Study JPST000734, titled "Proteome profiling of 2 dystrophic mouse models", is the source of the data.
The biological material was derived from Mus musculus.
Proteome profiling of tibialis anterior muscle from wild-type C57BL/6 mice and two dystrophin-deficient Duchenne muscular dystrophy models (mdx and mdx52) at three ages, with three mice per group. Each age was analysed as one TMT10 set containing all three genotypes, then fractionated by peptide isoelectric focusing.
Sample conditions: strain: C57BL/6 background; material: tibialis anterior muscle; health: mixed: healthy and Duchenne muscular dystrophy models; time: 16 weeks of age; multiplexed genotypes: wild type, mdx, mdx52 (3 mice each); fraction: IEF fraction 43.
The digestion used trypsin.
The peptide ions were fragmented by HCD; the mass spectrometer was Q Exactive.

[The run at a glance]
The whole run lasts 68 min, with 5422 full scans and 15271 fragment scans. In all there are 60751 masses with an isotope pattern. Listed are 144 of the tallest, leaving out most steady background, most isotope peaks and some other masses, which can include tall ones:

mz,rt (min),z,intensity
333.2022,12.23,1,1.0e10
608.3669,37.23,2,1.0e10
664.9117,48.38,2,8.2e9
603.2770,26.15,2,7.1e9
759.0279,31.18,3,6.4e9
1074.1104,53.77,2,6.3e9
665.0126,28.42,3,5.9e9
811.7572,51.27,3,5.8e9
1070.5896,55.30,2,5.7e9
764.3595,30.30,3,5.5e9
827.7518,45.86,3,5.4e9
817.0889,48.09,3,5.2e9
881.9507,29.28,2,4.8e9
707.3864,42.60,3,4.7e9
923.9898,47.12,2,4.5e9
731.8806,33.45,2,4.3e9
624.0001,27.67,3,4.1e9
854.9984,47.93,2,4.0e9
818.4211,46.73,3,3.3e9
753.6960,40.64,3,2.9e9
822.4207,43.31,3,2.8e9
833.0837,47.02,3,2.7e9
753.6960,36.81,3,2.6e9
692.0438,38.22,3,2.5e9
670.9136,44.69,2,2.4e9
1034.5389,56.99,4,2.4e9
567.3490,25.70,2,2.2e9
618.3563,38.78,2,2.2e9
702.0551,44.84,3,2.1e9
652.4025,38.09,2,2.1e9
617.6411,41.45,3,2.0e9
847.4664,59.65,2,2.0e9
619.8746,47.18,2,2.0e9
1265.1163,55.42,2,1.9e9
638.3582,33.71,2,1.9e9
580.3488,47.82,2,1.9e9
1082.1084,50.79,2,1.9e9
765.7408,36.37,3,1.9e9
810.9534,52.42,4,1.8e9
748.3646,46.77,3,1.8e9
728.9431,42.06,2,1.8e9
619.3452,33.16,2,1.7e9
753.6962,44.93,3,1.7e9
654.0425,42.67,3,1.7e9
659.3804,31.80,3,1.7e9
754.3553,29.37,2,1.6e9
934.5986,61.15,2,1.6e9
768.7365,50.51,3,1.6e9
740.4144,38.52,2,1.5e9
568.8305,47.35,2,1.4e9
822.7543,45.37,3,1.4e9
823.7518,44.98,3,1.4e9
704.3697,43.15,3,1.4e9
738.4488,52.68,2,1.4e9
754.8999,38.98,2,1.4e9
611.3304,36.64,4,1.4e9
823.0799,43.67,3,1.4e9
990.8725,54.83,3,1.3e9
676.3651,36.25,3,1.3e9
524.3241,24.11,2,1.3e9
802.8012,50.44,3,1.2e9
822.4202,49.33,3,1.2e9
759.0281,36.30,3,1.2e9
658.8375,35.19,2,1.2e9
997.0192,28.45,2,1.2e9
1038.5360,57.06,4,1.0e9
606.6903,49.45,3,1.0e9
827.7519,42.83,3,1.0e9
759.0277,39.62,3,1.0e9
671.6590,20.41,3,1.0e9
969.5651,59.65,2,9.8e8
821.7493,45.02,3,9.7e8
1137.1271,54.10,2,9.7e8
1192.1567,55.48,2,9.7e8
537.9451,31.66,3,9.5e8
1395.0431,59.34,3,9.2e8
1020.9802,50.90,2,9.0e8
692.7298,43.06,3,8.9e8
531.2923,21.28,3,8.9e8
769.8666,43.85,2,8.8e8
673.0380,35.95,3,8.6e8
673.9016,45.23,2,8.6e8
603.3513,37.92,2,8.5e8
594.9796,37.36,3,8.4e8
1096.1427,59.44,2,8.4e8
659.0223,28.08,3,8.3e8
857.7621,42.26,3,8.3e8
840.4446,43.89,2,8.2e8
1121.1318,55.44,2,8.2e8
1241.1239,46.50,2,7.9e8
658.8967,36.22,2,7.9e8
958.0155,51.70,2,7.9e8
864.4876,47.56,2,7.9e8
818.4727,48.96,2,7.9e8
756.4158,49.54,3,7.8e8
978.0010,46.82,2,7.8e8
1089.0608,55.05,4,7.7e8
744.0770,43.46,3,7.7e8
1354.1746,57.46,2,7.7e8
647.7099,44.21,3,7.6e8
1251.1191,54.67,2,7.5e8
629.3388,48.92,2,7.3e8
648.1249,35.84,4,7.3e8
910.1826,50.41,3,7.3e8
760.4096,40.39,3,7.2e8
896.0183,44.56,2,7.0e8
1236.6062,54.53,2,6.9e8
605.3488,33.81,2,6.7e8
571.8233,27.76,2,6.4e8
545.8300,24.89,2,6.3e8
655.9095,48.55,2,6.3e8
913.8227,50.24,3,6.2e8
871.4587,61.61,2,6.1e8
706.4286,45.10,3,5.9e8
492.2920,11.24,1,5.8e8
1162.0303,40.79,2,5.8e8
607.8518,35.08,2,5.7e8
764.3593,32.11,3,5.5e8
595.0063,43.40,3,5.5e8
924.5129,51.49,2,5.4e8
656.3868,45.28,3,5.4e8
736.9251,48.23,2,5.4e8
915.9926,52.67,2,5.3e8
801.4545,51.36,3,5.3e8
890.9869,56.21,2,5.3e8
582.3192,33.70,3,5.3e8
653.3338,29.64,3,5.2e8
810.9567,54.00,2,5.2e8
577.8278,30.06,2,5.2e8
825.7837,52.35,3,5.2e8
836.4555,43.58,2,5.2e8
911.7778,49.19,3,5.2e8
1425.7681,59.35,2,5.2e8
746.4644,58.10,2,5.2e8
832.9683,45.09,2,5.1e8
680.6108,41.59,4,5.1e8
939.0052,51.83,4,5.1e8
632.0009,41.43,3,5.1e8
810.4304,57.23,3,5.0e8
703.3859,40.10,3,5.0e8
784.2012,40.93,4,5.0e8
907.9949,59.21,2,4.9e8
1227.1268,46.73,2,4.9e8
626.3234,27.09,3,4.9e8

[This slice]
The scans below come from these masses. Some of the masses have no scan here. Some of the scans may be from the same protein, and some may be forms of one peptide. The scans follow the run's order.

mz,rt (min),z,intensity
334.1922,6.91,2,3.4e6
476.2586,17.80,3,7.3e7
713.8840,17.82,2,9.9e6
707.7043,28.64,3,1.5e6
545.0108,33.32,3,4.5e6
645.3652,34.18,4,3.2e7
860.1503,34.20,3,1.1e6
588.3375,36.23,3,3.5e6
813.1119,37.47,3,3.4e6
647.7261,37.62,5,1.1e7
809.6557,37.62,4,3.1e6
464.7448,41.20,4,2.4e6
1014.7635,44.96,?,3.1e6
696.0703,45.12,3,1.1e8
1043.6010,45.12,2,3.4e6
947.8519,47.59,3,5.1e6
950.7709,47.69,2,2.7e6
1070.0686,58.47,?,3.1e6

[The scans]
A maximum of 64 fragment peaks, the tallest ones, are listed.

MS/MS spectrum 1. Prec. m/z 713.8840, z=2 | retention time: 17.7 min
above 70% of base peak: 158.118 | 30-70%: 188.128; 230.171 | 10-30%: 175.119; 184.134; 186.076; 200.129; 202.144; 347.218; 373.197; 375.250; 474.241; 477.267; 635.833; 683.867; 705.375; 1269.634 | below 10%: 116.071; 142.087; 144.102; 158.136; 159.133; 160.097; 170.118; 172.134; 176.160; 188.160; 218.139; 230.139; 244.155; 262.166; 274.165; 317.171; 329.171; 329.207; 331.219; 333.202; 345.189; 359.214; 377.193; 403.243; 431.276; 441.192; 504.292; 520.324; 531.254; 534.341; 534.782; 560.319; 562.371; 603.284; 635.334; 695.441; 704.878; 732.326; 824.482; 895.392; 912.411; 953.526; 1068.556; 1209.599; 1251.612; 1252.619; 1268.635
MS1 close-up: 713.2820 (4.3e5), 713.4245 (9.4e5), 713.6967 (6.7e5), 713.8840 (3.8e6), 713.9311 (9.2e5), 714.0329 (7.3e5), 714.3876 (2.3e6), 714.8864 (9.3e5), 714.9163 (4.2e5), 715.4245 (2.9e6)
Leading candidate: (tmt)-EDEEYK(tmt)R
Probability: 0.99
Competing matches: none close
From: Acetyl-CoA acetyltransferase, mitochondrial (Acat1, Q8QZT1)
Peaks accounted for: y1 +R = 175.119; y3 +YK(tmt) = 695.441; y4 +E = 824.482; y5 +E = 953.526; y5++ = 477.267; y6 +D = 1068.556; y6++ = 534.782; b1 +(tmt)-E = 359.214; b2 +D = 474.241; b3 +E = 603.284; b4 +E = 732.326; b5 +Y = 895.392; a1 = 331.219; precursor-H2O++ = 704.878; precursor-NH3++ = 705.375; intact tag = 230.171

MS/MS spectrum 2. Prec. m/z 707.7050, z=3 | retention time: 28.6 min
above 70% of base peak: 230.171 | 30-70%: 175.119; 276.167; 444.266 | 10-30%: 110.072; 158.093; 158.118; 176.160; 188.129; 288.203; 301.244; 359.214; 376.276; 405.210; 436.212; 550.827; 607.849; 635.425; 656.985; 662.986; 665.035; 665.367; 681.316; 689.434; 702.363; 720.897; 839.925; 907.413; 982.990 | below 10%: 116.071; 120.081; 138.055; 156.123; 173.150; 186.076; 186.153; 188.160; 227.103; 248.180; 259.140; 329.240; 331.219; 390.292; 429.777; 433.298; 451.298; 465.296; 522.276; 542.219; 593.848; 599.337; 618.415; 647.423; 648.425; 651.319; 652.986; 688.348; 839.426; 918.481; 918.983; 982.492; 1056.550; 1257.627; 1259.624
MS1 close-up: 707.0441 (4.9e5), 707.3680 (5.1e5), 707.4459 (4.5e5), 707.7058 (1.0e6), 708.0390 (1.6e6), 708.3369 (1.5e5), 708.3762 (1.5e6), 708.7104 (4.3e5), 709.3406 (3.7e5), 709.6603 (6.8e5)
Leading candidate: (tmt)-VDK(tmt)GAGNNPEFEETR
Probability: 0.99
Competing matches: none close
From: LIM domain-containing protein 1 (Limd1, Q9QXD8)
Peaks accounted for: y1 +R = 175.119; y2 +T = 276.167; y3 +E = 405.210; y5 +FE = 681.316; y7 +PE = 907.413; y13++ = 839.426; b1 +(tmt)-V = 329.240; b2 +D = 444.266; b4++ +K(tmt)G = 429.777; b5++ +A = 465.296; b7++ +GN = 550.827; b8++ +N = 607.849; b10++ +PE = 720.897; y1-NH3 = 158.093; y2-NH3 = 259.140; b8-NH3++ = 599.337; a1 = 301.244; imm. F = 120.081; intact tag = 230.171; y13++ isotope = 839.925

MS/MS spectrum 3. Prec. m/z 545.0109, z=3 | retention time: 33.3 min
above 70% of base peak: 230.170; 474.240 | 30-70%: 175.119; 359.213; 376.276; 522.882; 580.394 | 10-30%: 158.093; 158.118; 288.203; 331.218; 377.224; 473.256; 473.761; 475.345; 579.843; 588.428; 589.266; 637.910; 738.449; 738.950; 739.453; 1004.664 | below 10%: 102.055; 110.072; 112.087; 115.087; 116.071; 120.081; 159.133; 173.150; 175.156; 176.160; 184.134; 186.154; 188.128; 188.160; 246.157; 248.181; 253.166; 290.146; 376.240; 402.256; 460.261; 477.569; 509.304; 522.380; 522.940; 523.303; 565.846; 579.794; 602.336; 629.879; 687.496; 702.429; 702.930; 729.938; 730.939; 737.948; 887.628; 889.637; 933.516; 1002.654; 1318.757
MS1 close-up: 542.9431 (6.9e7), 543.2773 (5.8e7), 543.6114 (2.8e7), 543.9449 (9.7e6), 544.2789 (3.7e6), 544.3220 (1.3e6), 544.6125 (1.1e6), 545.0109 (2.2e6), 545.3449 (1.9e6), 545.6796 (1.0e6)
Leading candidate: (tmt)-EN(deam)DK(tmt)VIVK(tmt)
Probability: 0.98
Competing matches: none close
From: Myosin, heavy polypeptide 13, skeletal muscle (Myh13, B1AR69)
Peaks accounted for: y1 +K(tmt) = 376.276; y2 +V = 475.345; y3 +I = 588.428; y4 +V = 687.496; y5++ +K(tmt) = 522.882; y6++ +D = 580.394; y7++ +N(deam) = 637.910; b1 +(tmt)-E = 359.213; b2 +N(deam) = 474.240; b3 +D = 589.266; b4++ +K(tmt) = 473.761; b5++ +V = 523.303; b6++ +I = 579.843; a1 = 331.218; imm. E = 102.055; intact tag = 230.170

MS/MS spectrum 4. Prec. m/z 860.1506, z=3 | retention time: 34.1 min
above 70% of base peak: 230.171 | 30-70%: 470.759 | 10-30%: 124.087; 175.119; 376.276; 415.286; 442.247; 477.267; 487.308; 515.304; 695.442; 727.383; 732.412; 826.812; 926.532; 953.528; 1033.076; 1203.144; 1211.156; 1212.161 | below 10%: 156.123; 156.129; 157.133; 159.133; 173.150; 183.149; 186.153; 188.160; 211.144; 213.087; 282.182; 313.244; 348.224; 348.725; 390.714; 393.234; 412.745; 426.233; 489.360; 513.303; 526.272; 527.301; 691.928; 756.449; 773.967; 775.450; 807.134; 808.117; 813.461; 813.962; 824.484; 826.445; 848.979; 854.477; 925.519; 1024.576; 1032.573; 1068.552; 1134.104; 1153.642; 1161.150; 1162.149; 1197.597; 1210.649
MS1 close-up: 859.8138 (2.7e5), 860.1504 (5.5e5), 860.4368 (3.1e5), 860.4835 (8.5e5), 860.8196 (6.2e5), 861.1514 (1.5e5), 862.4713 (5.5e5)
Compared with scan 1, the neutral mass is about 1151.68 Da heavier. Shared peaks include that scan's y1, y3, y4, y5, y5++ and y6.
Leading candidate: (tmt)-GK(succ)PDVVVK(tmt)EDEEYK(tmt)R
Probability: 0.90
Competing matches: none close
From: Acetyl-CoA acetyltransferase, mitochondrial (Acat1, Q8QZT1)
Peaks accounted for: y1 +R = 175.119; y3 +YK(tmt) = 695.442; y3++ = 348.224; y4 +E = 824.484; y4++ = 412.745; y5 +E = 953.528; y5++ = 477.267; y6 +D = 1068.552; y7 +E = 1197.597; y11++ = 926.532; y13++ +PD = 1032.573; b2 +(tmt)-GK(succ) = 515.304; b4 +PD = 727.383; b5 +V = 826.445; b6 +V = 925.519; b10++ = 813.461; y6-NH3++ = 526.272; a2 = 487.308; precursor-NH3+++ = 854.477; intact tag = 230.171; b10++ isotope = 813.962; y13++ isotope = 1033.076

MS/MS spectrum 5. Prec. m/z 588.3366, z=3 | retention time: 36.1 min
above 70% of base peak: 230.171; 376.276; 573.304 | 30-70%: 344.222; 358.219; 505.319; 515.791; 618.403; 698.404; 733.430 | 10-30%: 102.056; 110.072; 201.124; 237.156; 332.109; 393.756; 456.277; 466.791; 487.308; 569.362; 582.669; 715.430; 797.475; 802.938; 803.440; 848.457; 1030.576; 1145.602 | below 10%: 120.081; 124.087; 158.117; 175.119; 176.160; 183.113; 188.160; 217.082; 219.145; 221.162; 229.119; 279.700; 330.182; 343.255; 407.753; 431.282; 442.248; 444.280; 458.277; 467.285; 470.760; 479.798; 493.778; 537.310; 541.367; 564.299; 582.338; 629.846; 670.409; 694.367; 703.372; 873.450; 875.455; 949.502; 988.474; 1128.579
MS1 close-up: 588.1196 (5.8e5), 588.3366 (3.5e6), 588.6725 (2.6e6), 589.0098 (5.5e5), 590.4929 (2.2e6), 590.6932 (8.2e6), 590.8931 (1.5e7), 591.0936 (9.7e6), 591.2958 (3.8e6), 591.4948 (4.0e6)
Leading candidate: (tmt)-SRLEVTDDLEK(tmt)
Probability: 0.99
Competing matches: none close
From: Protein phosphatase 1A (Ppm1a, P49443)
Peaks accounted for: y1 +K(tmt) = 376.276; y2 +E = 505.319; y3 +L = 618.403; y4 +D = 733.430; y5 +D = 848.457; y6 +T = 949.502; b2++ +(tmt)-SR = 237.156; b4 +LE = 715.430; b4++ = 358.219; b5++ +V = 407.753; b6++ +T = 458.277; b7 +D = 1030.576; b7++ = 515.791; b8 +D = 1145.602; b8++ = 573.304; b9++ +L = 629.846; b10++ +E = 694.367; y2-H2O = 487.308; b2-NH3 = 456.277; b3-NH3 = 569.362; b4-NH3 = 698.404; b5-NH3 = 797.475; b8-NH3 = 1128.579; b8-H2O++ = 564.299; precursor-H2O+++ = 582.338; internal VT-H2O = 183.113; internal VT = 201.124; internal TD = 217.082; internal EV = 229.119; internal TDD = 332.109; imm. E = 102.056; intact tag = 230.171; precursor-H2O+++ isotope = 582.669

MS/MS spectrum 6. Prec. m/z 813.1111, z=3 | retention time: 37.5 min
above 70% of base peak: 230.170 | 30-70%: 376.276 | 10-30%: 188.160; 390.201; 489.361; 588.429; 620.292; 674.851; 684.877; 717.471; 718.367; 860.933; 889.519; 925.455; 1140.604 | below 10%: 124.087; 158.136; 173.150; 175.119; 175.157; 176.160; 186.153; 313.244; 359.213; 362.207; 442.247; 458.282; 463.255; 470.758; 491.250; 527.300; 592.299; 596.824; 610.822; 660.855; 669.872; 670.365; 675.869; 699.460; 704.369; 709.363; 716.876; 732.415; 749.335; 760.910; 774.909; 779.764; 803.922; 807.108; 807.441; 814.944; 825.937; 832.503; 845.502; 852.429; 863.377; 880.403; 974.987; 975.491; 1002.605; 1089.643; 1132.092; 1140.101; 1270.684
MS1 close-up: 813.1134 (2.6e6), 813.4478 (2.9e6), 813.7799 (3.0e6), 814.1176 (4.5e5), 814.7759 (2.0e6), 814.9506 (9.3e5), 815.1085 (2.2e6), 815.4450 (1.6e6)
Leading candidate: (tmt)-C(cam)TEENK(tmt)QSLGDEVLK(tmt)
Probability: 0.99
Competing matches: none close
From: Neuroblastoma amplified sequence (Nbas, E9Q411)
Peaks accounted for: y1 +K(tmt) = 376.276; y2 +L = 489.361; y3 +V = 588.429; y4 +E = 717.471; y5 +D = 832.503; y6 +G = 889.519; y7 +L = 1002.605; y8 +S = 1089.643; b1 +(tmt)-C(cam) = 390.201; b2 +T = 491.250; b3 +E = 620.292; b4 +E = 749.335; b5 +N = 863.377; b6++ +K(tmt) = 610.822; b7++ +Q = 674.851; b8++ +S = 718.367; b9++ +L = 774.909; b11++ +GD = 860.933; b12++ +E = 925.455; b13++ +V = 974.987; y4-H2O = 699.460; b8-H2O++ = 709.363; a1 = 362.207; a2 = 463.255; a3 = 592.299; precursor-H2O+++ = 807.108; precursor-NH3+++ = 807.441; intact tag = 230.170; b13++ isotope = 975.491

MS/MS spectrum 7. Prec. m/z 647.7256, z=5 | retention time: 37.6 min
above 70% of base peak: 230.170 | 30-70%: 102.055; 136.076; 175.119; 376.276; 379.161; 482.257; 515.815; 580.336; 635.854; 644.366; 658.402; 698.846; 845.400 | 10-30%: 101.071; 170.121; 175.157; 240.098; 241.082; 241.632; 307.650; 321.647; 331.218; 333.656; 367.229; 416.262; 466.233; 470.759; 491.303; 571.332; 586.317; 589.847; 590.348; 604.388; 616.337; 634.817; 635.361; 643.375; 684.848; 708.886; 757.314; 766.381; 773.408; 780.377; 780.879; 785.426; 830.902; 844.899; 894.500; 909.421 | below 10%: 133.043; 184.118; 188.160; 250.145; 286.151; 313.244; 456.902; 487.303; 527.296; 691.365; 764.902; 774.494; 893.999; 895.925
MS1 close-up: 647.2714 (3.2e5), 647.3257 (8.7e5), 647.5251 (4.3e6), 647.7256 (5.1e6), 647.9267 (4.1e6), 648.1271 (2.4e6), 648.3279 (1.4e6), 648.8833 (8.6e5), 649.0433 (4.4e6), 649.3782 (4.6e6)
Leading candidate: (tmt)-HDC(cam)DLLREQYEEEQEGK(tmt)AELQR isolated at M+1
Probability: 0.99
Competing matches: none close
From: Myosin-8 (Myh8, P13542) (or a close relative)
Peaks accounted for: y1 +R = 175.119; y3 +LQ = 416.262; y5 +AE = 616.337; y6++ +K(tmt) = 487.303; y7++ +G = 515.815; y8++ +E = 580.336; y9++ +Q = 644.366; y10++ +E = 708.886; y11++ +E = 773.408; b1 +(tmt)-H = 367.229; b1++ = 184.118; b2 +D = 482.257; b2++ = 241.632; b3++ +C(cam) = 321.647; b4 +D = 757.314; b4++ = 379.161; b8++ = 634.817; b9++ +Q = 698.846; b9+++ = 466.233; b10++ +Y = 780.377; b11++ +E = 844.899; b12++ +E = 909.421; y2-NH3 = 286.151; y4-H2O = 527.296; y8-H2O++ = 571.332; y9-H2O++ = 635.361; y9-NH3++ = 635.854; imm. Q = 101.071; imm. E = 102.055; imm. C(cam) = 133.043; imm. Y = 136.076; intact tag = 230.170; b10++ isotope = 780.879; b11++ isotope = 845.400

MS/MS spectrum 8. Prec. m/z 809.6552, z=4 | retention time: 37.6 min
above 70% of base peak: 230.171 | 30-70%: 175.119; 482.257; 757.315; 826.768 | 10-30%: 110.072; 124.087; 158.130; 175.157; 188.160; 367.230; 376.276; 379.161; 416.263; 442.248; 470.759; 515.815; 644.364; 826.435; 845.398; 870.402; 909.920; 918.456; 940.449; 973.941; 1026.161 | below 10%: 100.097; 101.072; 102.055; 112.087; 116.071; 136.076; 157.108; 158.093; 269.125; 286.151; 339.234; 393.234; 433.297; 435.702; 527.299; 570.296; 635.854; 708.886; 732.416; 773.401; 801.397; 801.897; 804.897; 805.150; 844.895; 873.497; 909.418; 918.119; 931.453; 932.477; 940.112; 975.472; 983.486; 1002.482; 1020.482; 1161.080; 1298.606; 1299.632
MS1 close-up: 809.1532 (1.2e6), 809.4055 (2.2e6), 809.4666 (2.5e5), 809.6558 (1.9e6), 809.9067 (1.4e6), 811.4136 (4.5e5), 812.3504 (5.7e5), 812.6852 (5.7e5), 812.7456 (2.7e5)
Leading candidate: (tmt)-HDC(cam)DLLREQYEEEQEGK(tmt)AELQR isolated at M+2
Probability: 0.99
Competing matches: none close
From: Myosin-8 (Myh8, P13542) (or a close relative)
Peaks accounted for: y1 +R = 175.119; y3 +LQ = 416.263; y7++ = 515.815; y9++ +QE = 644.364; y10++ +E = 708.886; y11++ +E = 773.401; y18+++ = 826.435; y20+++ +C(cam)D = 918.119; b1 +(tmt)-H = 367.230; b2 +D = 482.257; b4 +C(cam)D = 757.315; b4++ = 379.161; b5 +L = 870.402; b5++ = 435.702; b6 +L = 983.486; b7++ +R = 570.296; b11++ = 844.895; b12++ +E = 909.418; b13++ +E = 973.941; b19+++ = 940.112; y1-H2O = 157.108; y1-NH3 = 158.093; y2-NH3 = 286.151; y4-H2O = 527.299; y9-NH3++ = 635.854; a1 = 339.234; precursor-NH3++++ = 804.897; imm. Q = 101.072; imm. E = 102.055; imm. H = 110.072; imm. R-NH3 = 112.087; imm. Y = 136.076; intact tag = 230.171; precursor-NH3++++ isotope = 805.150; y18+++ isotope = 826.768; b11++ isotope = 845.398; b12++ isotope = 909.920; y20+++ isotope = 918.456; b19+++ isotope = 940.449

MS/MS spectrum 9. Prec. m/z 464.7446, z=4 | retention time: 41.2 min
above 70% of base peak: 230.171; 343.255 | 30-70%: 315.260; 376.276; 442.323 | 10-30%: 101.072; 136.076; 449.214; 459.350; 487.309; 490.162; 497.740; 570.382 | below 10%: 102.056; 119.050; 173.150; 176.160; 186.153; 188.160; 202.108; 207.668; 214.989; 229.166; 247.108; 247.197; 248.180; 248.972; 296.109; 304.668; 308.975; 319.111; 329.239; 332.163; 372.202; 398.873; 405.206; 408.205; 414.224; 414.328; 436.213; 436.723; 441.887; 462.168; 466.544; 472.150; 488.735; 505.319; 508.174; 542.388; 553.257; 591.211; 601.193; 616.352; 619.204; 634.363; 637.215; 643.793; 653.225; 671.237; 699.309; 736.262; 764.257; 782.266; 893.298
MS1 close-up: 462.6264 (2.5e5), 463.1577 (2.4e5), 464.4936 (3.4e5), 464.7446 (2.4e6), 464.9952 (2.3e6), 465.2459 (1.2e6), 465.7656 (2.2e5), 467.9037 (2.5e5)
Leading candidate: (tmt)-LVQYEPPQEEK(tmt) plus a calcium ion in place of two protons (+37.947 Da), site not determined
Probability: 0.90
Competing matches: none close
From: c-Myc-binding protein (Mycbp, Q9EQS3)
Peaks accounted for: y1 +K(tmt) = 376.276; y2 +E = 505.319; y5++ +PQE(ca) = 449.214; y6++ +P = 497.740; y8++ +YE = 643.793; b1 +(tmt)-L = 343.255; b2 +V = 442.323; b3 +Q = 570.382; y2-H2O = 487.309; y6-H2O++ = 488.735; y7-H2O++ = 553.257; y9-NH3++ = 699.309; a1 = 315.260; a2 = 414.328; a3 = 542.388; internal PPQE(ca) = 490.162; internal PPQE(ca)E = 619.204; imm. Q = 101.072; imm. E = 102.056; imm. Y = 136.076; intact tag = 230.171

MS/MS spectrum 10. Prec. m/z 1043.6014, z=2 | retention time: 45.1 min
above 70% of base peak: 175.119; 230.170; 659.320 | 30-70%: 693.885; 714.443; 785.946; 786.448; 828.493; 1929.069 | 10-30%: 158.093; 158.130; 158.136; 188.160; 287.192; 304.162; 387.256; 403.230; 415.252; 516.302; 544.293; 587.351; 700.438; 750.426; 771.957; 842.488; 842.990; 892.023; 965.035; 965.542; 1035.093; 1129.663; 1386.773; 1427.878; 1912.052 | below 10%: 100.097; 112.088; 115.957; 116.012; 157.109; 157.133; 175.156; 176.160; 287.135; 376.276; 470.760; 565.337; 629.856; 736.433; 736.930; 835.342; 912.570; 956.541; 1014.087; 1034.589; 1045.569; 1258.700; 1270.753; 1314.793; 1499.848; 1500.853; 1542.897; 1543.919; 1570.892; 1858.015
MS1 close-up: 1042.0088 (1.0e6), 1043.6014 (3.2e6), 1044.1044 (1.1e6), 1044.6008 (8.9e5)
Leading candidate: (tmt)-GQEDLK(tmt)EQLAIVER
Probability: 0.99
Competing matches: none close
From: Myosin-8 (Myh8, P13542) (or a close relative)
Peaks accounted for: y1 +R = 175.119; y2 +E = 304.162; y3 +V = 403.230; y5 +AI = 587.351; y6 +L = 700.438; y7 +Q = 828.493; y9 +K(tmt)E = 1314.793; y10 +L = 1427.878; y10++ = 714.443; y11 +D = 1542.897; y11++ = 771.957; b1 +(tmt)-G = 287.192; b2 +Q = 415.252; b3 +E = 544.293; b4 +D = 659.320; b6 +LK(tmt) = 1129.663; b7 +E = 1258.700; b7++ = 629.856; b8 +Q = 1386.773; b8++ = 693.885; b9 +L = 1499.848; b9++ = 750.426; b10 +A = 1570.892; b10++ = 785.946; b11++ +I = 842.488; b12++ +V = 892.023; b13++ +E = 956.541; y1-H2O = 157.109; y1-NH3 = 158.093; y2-NH3 = 287.135; y8-NH3++ = 470.760; a2 = 387.256; a3 = 516.302; precursor-H2O++ = 1034.589; precursor-NH3++ = 1035.093; imm. R-NH3 = 112.088; intact tag = 230.170; b10++ isotope = 786.448; b11++ isotope = 842.990; b9 isotope = 1500.853

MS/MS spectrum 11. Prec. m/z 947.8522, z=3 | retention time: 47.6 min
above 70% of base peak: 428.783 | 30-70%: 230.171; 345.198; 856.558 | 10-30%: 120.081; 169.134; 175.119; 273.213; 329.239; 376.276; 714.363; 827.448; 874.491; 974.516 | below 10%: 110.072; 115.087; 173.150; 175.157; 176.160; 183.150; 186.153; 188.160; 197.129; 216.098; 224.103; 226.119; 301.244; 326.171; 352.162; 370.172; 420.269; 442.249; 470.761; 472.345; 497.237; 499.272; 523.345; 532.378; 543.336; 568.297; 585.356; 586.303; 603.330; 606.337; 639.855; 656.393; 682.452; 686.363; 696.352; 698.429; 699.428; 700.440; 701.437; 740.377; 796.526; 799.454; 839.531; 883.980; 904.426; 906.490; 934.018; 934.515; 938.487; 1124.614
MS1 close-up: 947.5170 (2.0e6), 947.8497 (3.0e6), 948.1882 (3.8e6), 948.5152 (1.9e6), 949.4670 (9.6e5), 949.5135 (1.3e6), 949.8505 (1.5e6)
Leading candidate: (tmt)-DPGSQLFPVEGNASQIDPQVK(tmt)R isolated at M+1
Probability: 0.90
Competing matches: none close
From: Cardiac-enriched FHL2-interacting protein (CEFIP, D3Z1D3)
Peaks accounted for: y1 +R = 175.119; y2 +K(tmt) = 532.378; y5 +PQV = 856.558; y5++ = 428.783; y15++ = 934.018; b1 +(tmt)-D = 345.198; b2 +P = 442.249; b3 +G = 499.272; b4 +S = 586.303; b5 +Q = 714.363; b6 +L = 827.448; b7 +F = 974.516; y5-NH3 = 839.531; y5-NH3++ = 420.269; b4-H2O = 568.297; b5-H2O = 696.352; a6 = 799.454; internal PV-CO = 169.134; internal PV = 197.129; internal SQ = 216.098; internal PQ = 226.119; internal PVE = 326.171; internal PGSQ = 370.172; internal PVEGN = 497.237; imm. F = 120.081; intact tag = 230.171; y15++ isotope = 934.515

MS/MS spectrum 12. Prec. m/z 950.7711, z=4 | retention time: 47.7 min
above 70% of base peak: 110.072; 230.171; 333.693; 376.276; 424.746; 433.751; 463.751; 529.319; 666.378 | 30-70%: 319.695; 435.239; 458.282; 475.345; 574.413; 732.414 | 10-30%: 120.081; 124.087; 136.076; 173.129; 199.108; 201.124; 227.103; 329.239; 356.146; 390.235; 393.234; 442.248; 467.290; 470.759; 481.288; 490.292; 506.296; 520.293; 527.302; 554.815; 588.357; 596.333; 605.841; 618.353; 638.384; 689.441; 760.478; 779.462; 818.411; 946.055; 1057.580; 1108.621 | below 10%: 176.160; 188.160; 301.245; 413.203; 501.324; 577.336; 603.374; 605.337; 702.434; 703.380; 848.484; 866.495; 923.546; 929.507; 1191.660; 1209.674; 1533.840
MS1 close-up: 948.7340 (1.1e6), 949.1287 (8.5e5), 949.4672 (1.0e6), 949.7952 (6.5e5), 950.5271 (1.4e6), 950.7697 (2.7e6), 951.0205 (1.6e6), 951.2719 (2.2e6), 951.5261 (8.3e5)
Leading candidate: (tmt)-VEAHISLETPEEGTSVK(tmt)PVESPTYADVVK(tmt) isolated at M+1
Probability: 0.99
Competing matches: none close
From: AHNAK nucleoprotein 2 (Ahnak2, A0A7N9VR94)
Peaks accounted for: y1 +K(tmt) = 376.276; y2 +V = 475.345; y3 +V = 574.413; y4 +D = 689.441; y5 +A = 760.478; y6 +Y = 923.546; y12 = 1533.840; y13++ +K(tmt) = 946.055; b1 +(tmt)-V = 329.239; b2 +E = 458.282; b3 +A = 529.319; b4 +H = 666.378; b4++ = 333.693; b5 +I = 779.462; b5++ = 390.235; b6 +S = 866.495; b6++ = 433.751; b7++ +L = 490.292; b8 +E = 1108.621; b8++ = 554.815; b9 +T = 1209.674; b9++ = 605.337; b6-H2O = 848.484; b6-H2O++ = 424.746; b7-H2O++ = 481.288; b9-H2O = 1191.660; b9-H2O++ = 596.333; a1 = 301.245; a3 = 501.324; a4 = 638.384; internal IS-CO = 173.129; internal TP = 199.108; internal IS = 201.124; internal PE = 227.103; internal PEE = 356.146; internal PVES = 413.203; imm. H = 110.072; imm. Y = 136.076; intact tag = 230.171; b9++ isotope = 605.841

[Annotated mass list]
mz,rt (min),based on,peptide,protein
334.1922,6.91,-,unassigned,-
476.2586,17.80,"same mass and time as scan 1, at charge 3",(tmt)-EDEEYK(tmt)R,Acat1
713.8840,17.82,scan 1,(tmt)-EDEEYK(tmt)R,Acat1
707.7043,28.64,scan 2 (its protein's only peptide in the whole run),(tmt)-VDK(tmt)GAGNNPEFEETR,Limd1 (rests on one peptide)
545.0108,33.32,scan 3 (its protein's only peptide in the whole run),(tmt)-EN(deam)DK(tmt)VIVK(tmt),Myh13 (rests on one peptide)
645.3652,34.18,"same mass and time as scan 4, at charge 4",(tmt)-GK(succ)PDVVVK(tmt)EDEEYK(tmt)R,Acat1
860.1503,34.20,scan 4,(tmt)-GK(succ)PDVVVK(tmt)EDEEYK(tmt)R,Acat1
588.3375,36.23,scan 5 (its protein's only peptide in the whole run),(tmt)-SRLEVTDDLEK(tmt),Ppm1a (rests on one peptide)
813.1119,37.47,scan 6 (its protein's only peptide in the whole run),(tmt)-C(cam)TEENK(tmt)QSLGDEVLK(tmt),Nbas (rests on one peptide)
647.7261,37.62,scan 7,(tmt)-HDC(cam)DLLREQYEEEQEGK(tmt)AELQR isolated at M+1,Myh8 (or a close relative)
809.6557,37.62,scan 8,(tmt)-HDC(cam)DLLREQYEEEQEGK(tmt)AELQR isolated at M+2,Myh8 (or a close relative)
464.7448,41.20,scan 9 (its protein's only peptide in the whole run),"(tmt)-LVQYEPPQEEK(tmt) plus a calcium ion in place of two protons (+37.947 Da), site not determined",Mycbp (rests on one peptide)
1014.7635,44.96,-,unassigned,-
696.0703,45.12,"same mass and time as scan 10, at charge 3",(tmt)-GQEDLK(tmt)EQLAIVER,Myh8 (or a close relative)
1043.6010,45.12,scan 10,(tmt)-GQEDLK(tmt)EQLAIVER,Myh8 (or a close relative)
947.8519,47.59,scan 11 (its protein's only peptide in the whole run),(tmt)-DPGSQLFPVEGNASQIDPQVK(tmt)R isolated at M+1,CEFIP (rests on one peptide)
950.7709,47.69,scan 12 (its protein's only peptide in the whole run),(tmt)-VEAHISLETPEEGTSVK(tmt)PVESPTYADVVK(tmt) isolated at M+1,Ahnak2 (rests on one peptide)
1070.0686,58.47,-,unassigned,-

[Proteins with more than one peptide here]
- Scans 1 and 4: 2 peptides of Acetyl-CoA acetyltransferase, mitochondrial (Acat1, Q8QZT1). These scans cover residues 241-255 of its 424 residues.
- Scans 7, 8 and 10: 2 peptides of Myosin-8 (Myh8, P13542). These scans cover residues 1341-1362 and 1666-1679 of its 1937 residues. Each could also come from a close relative.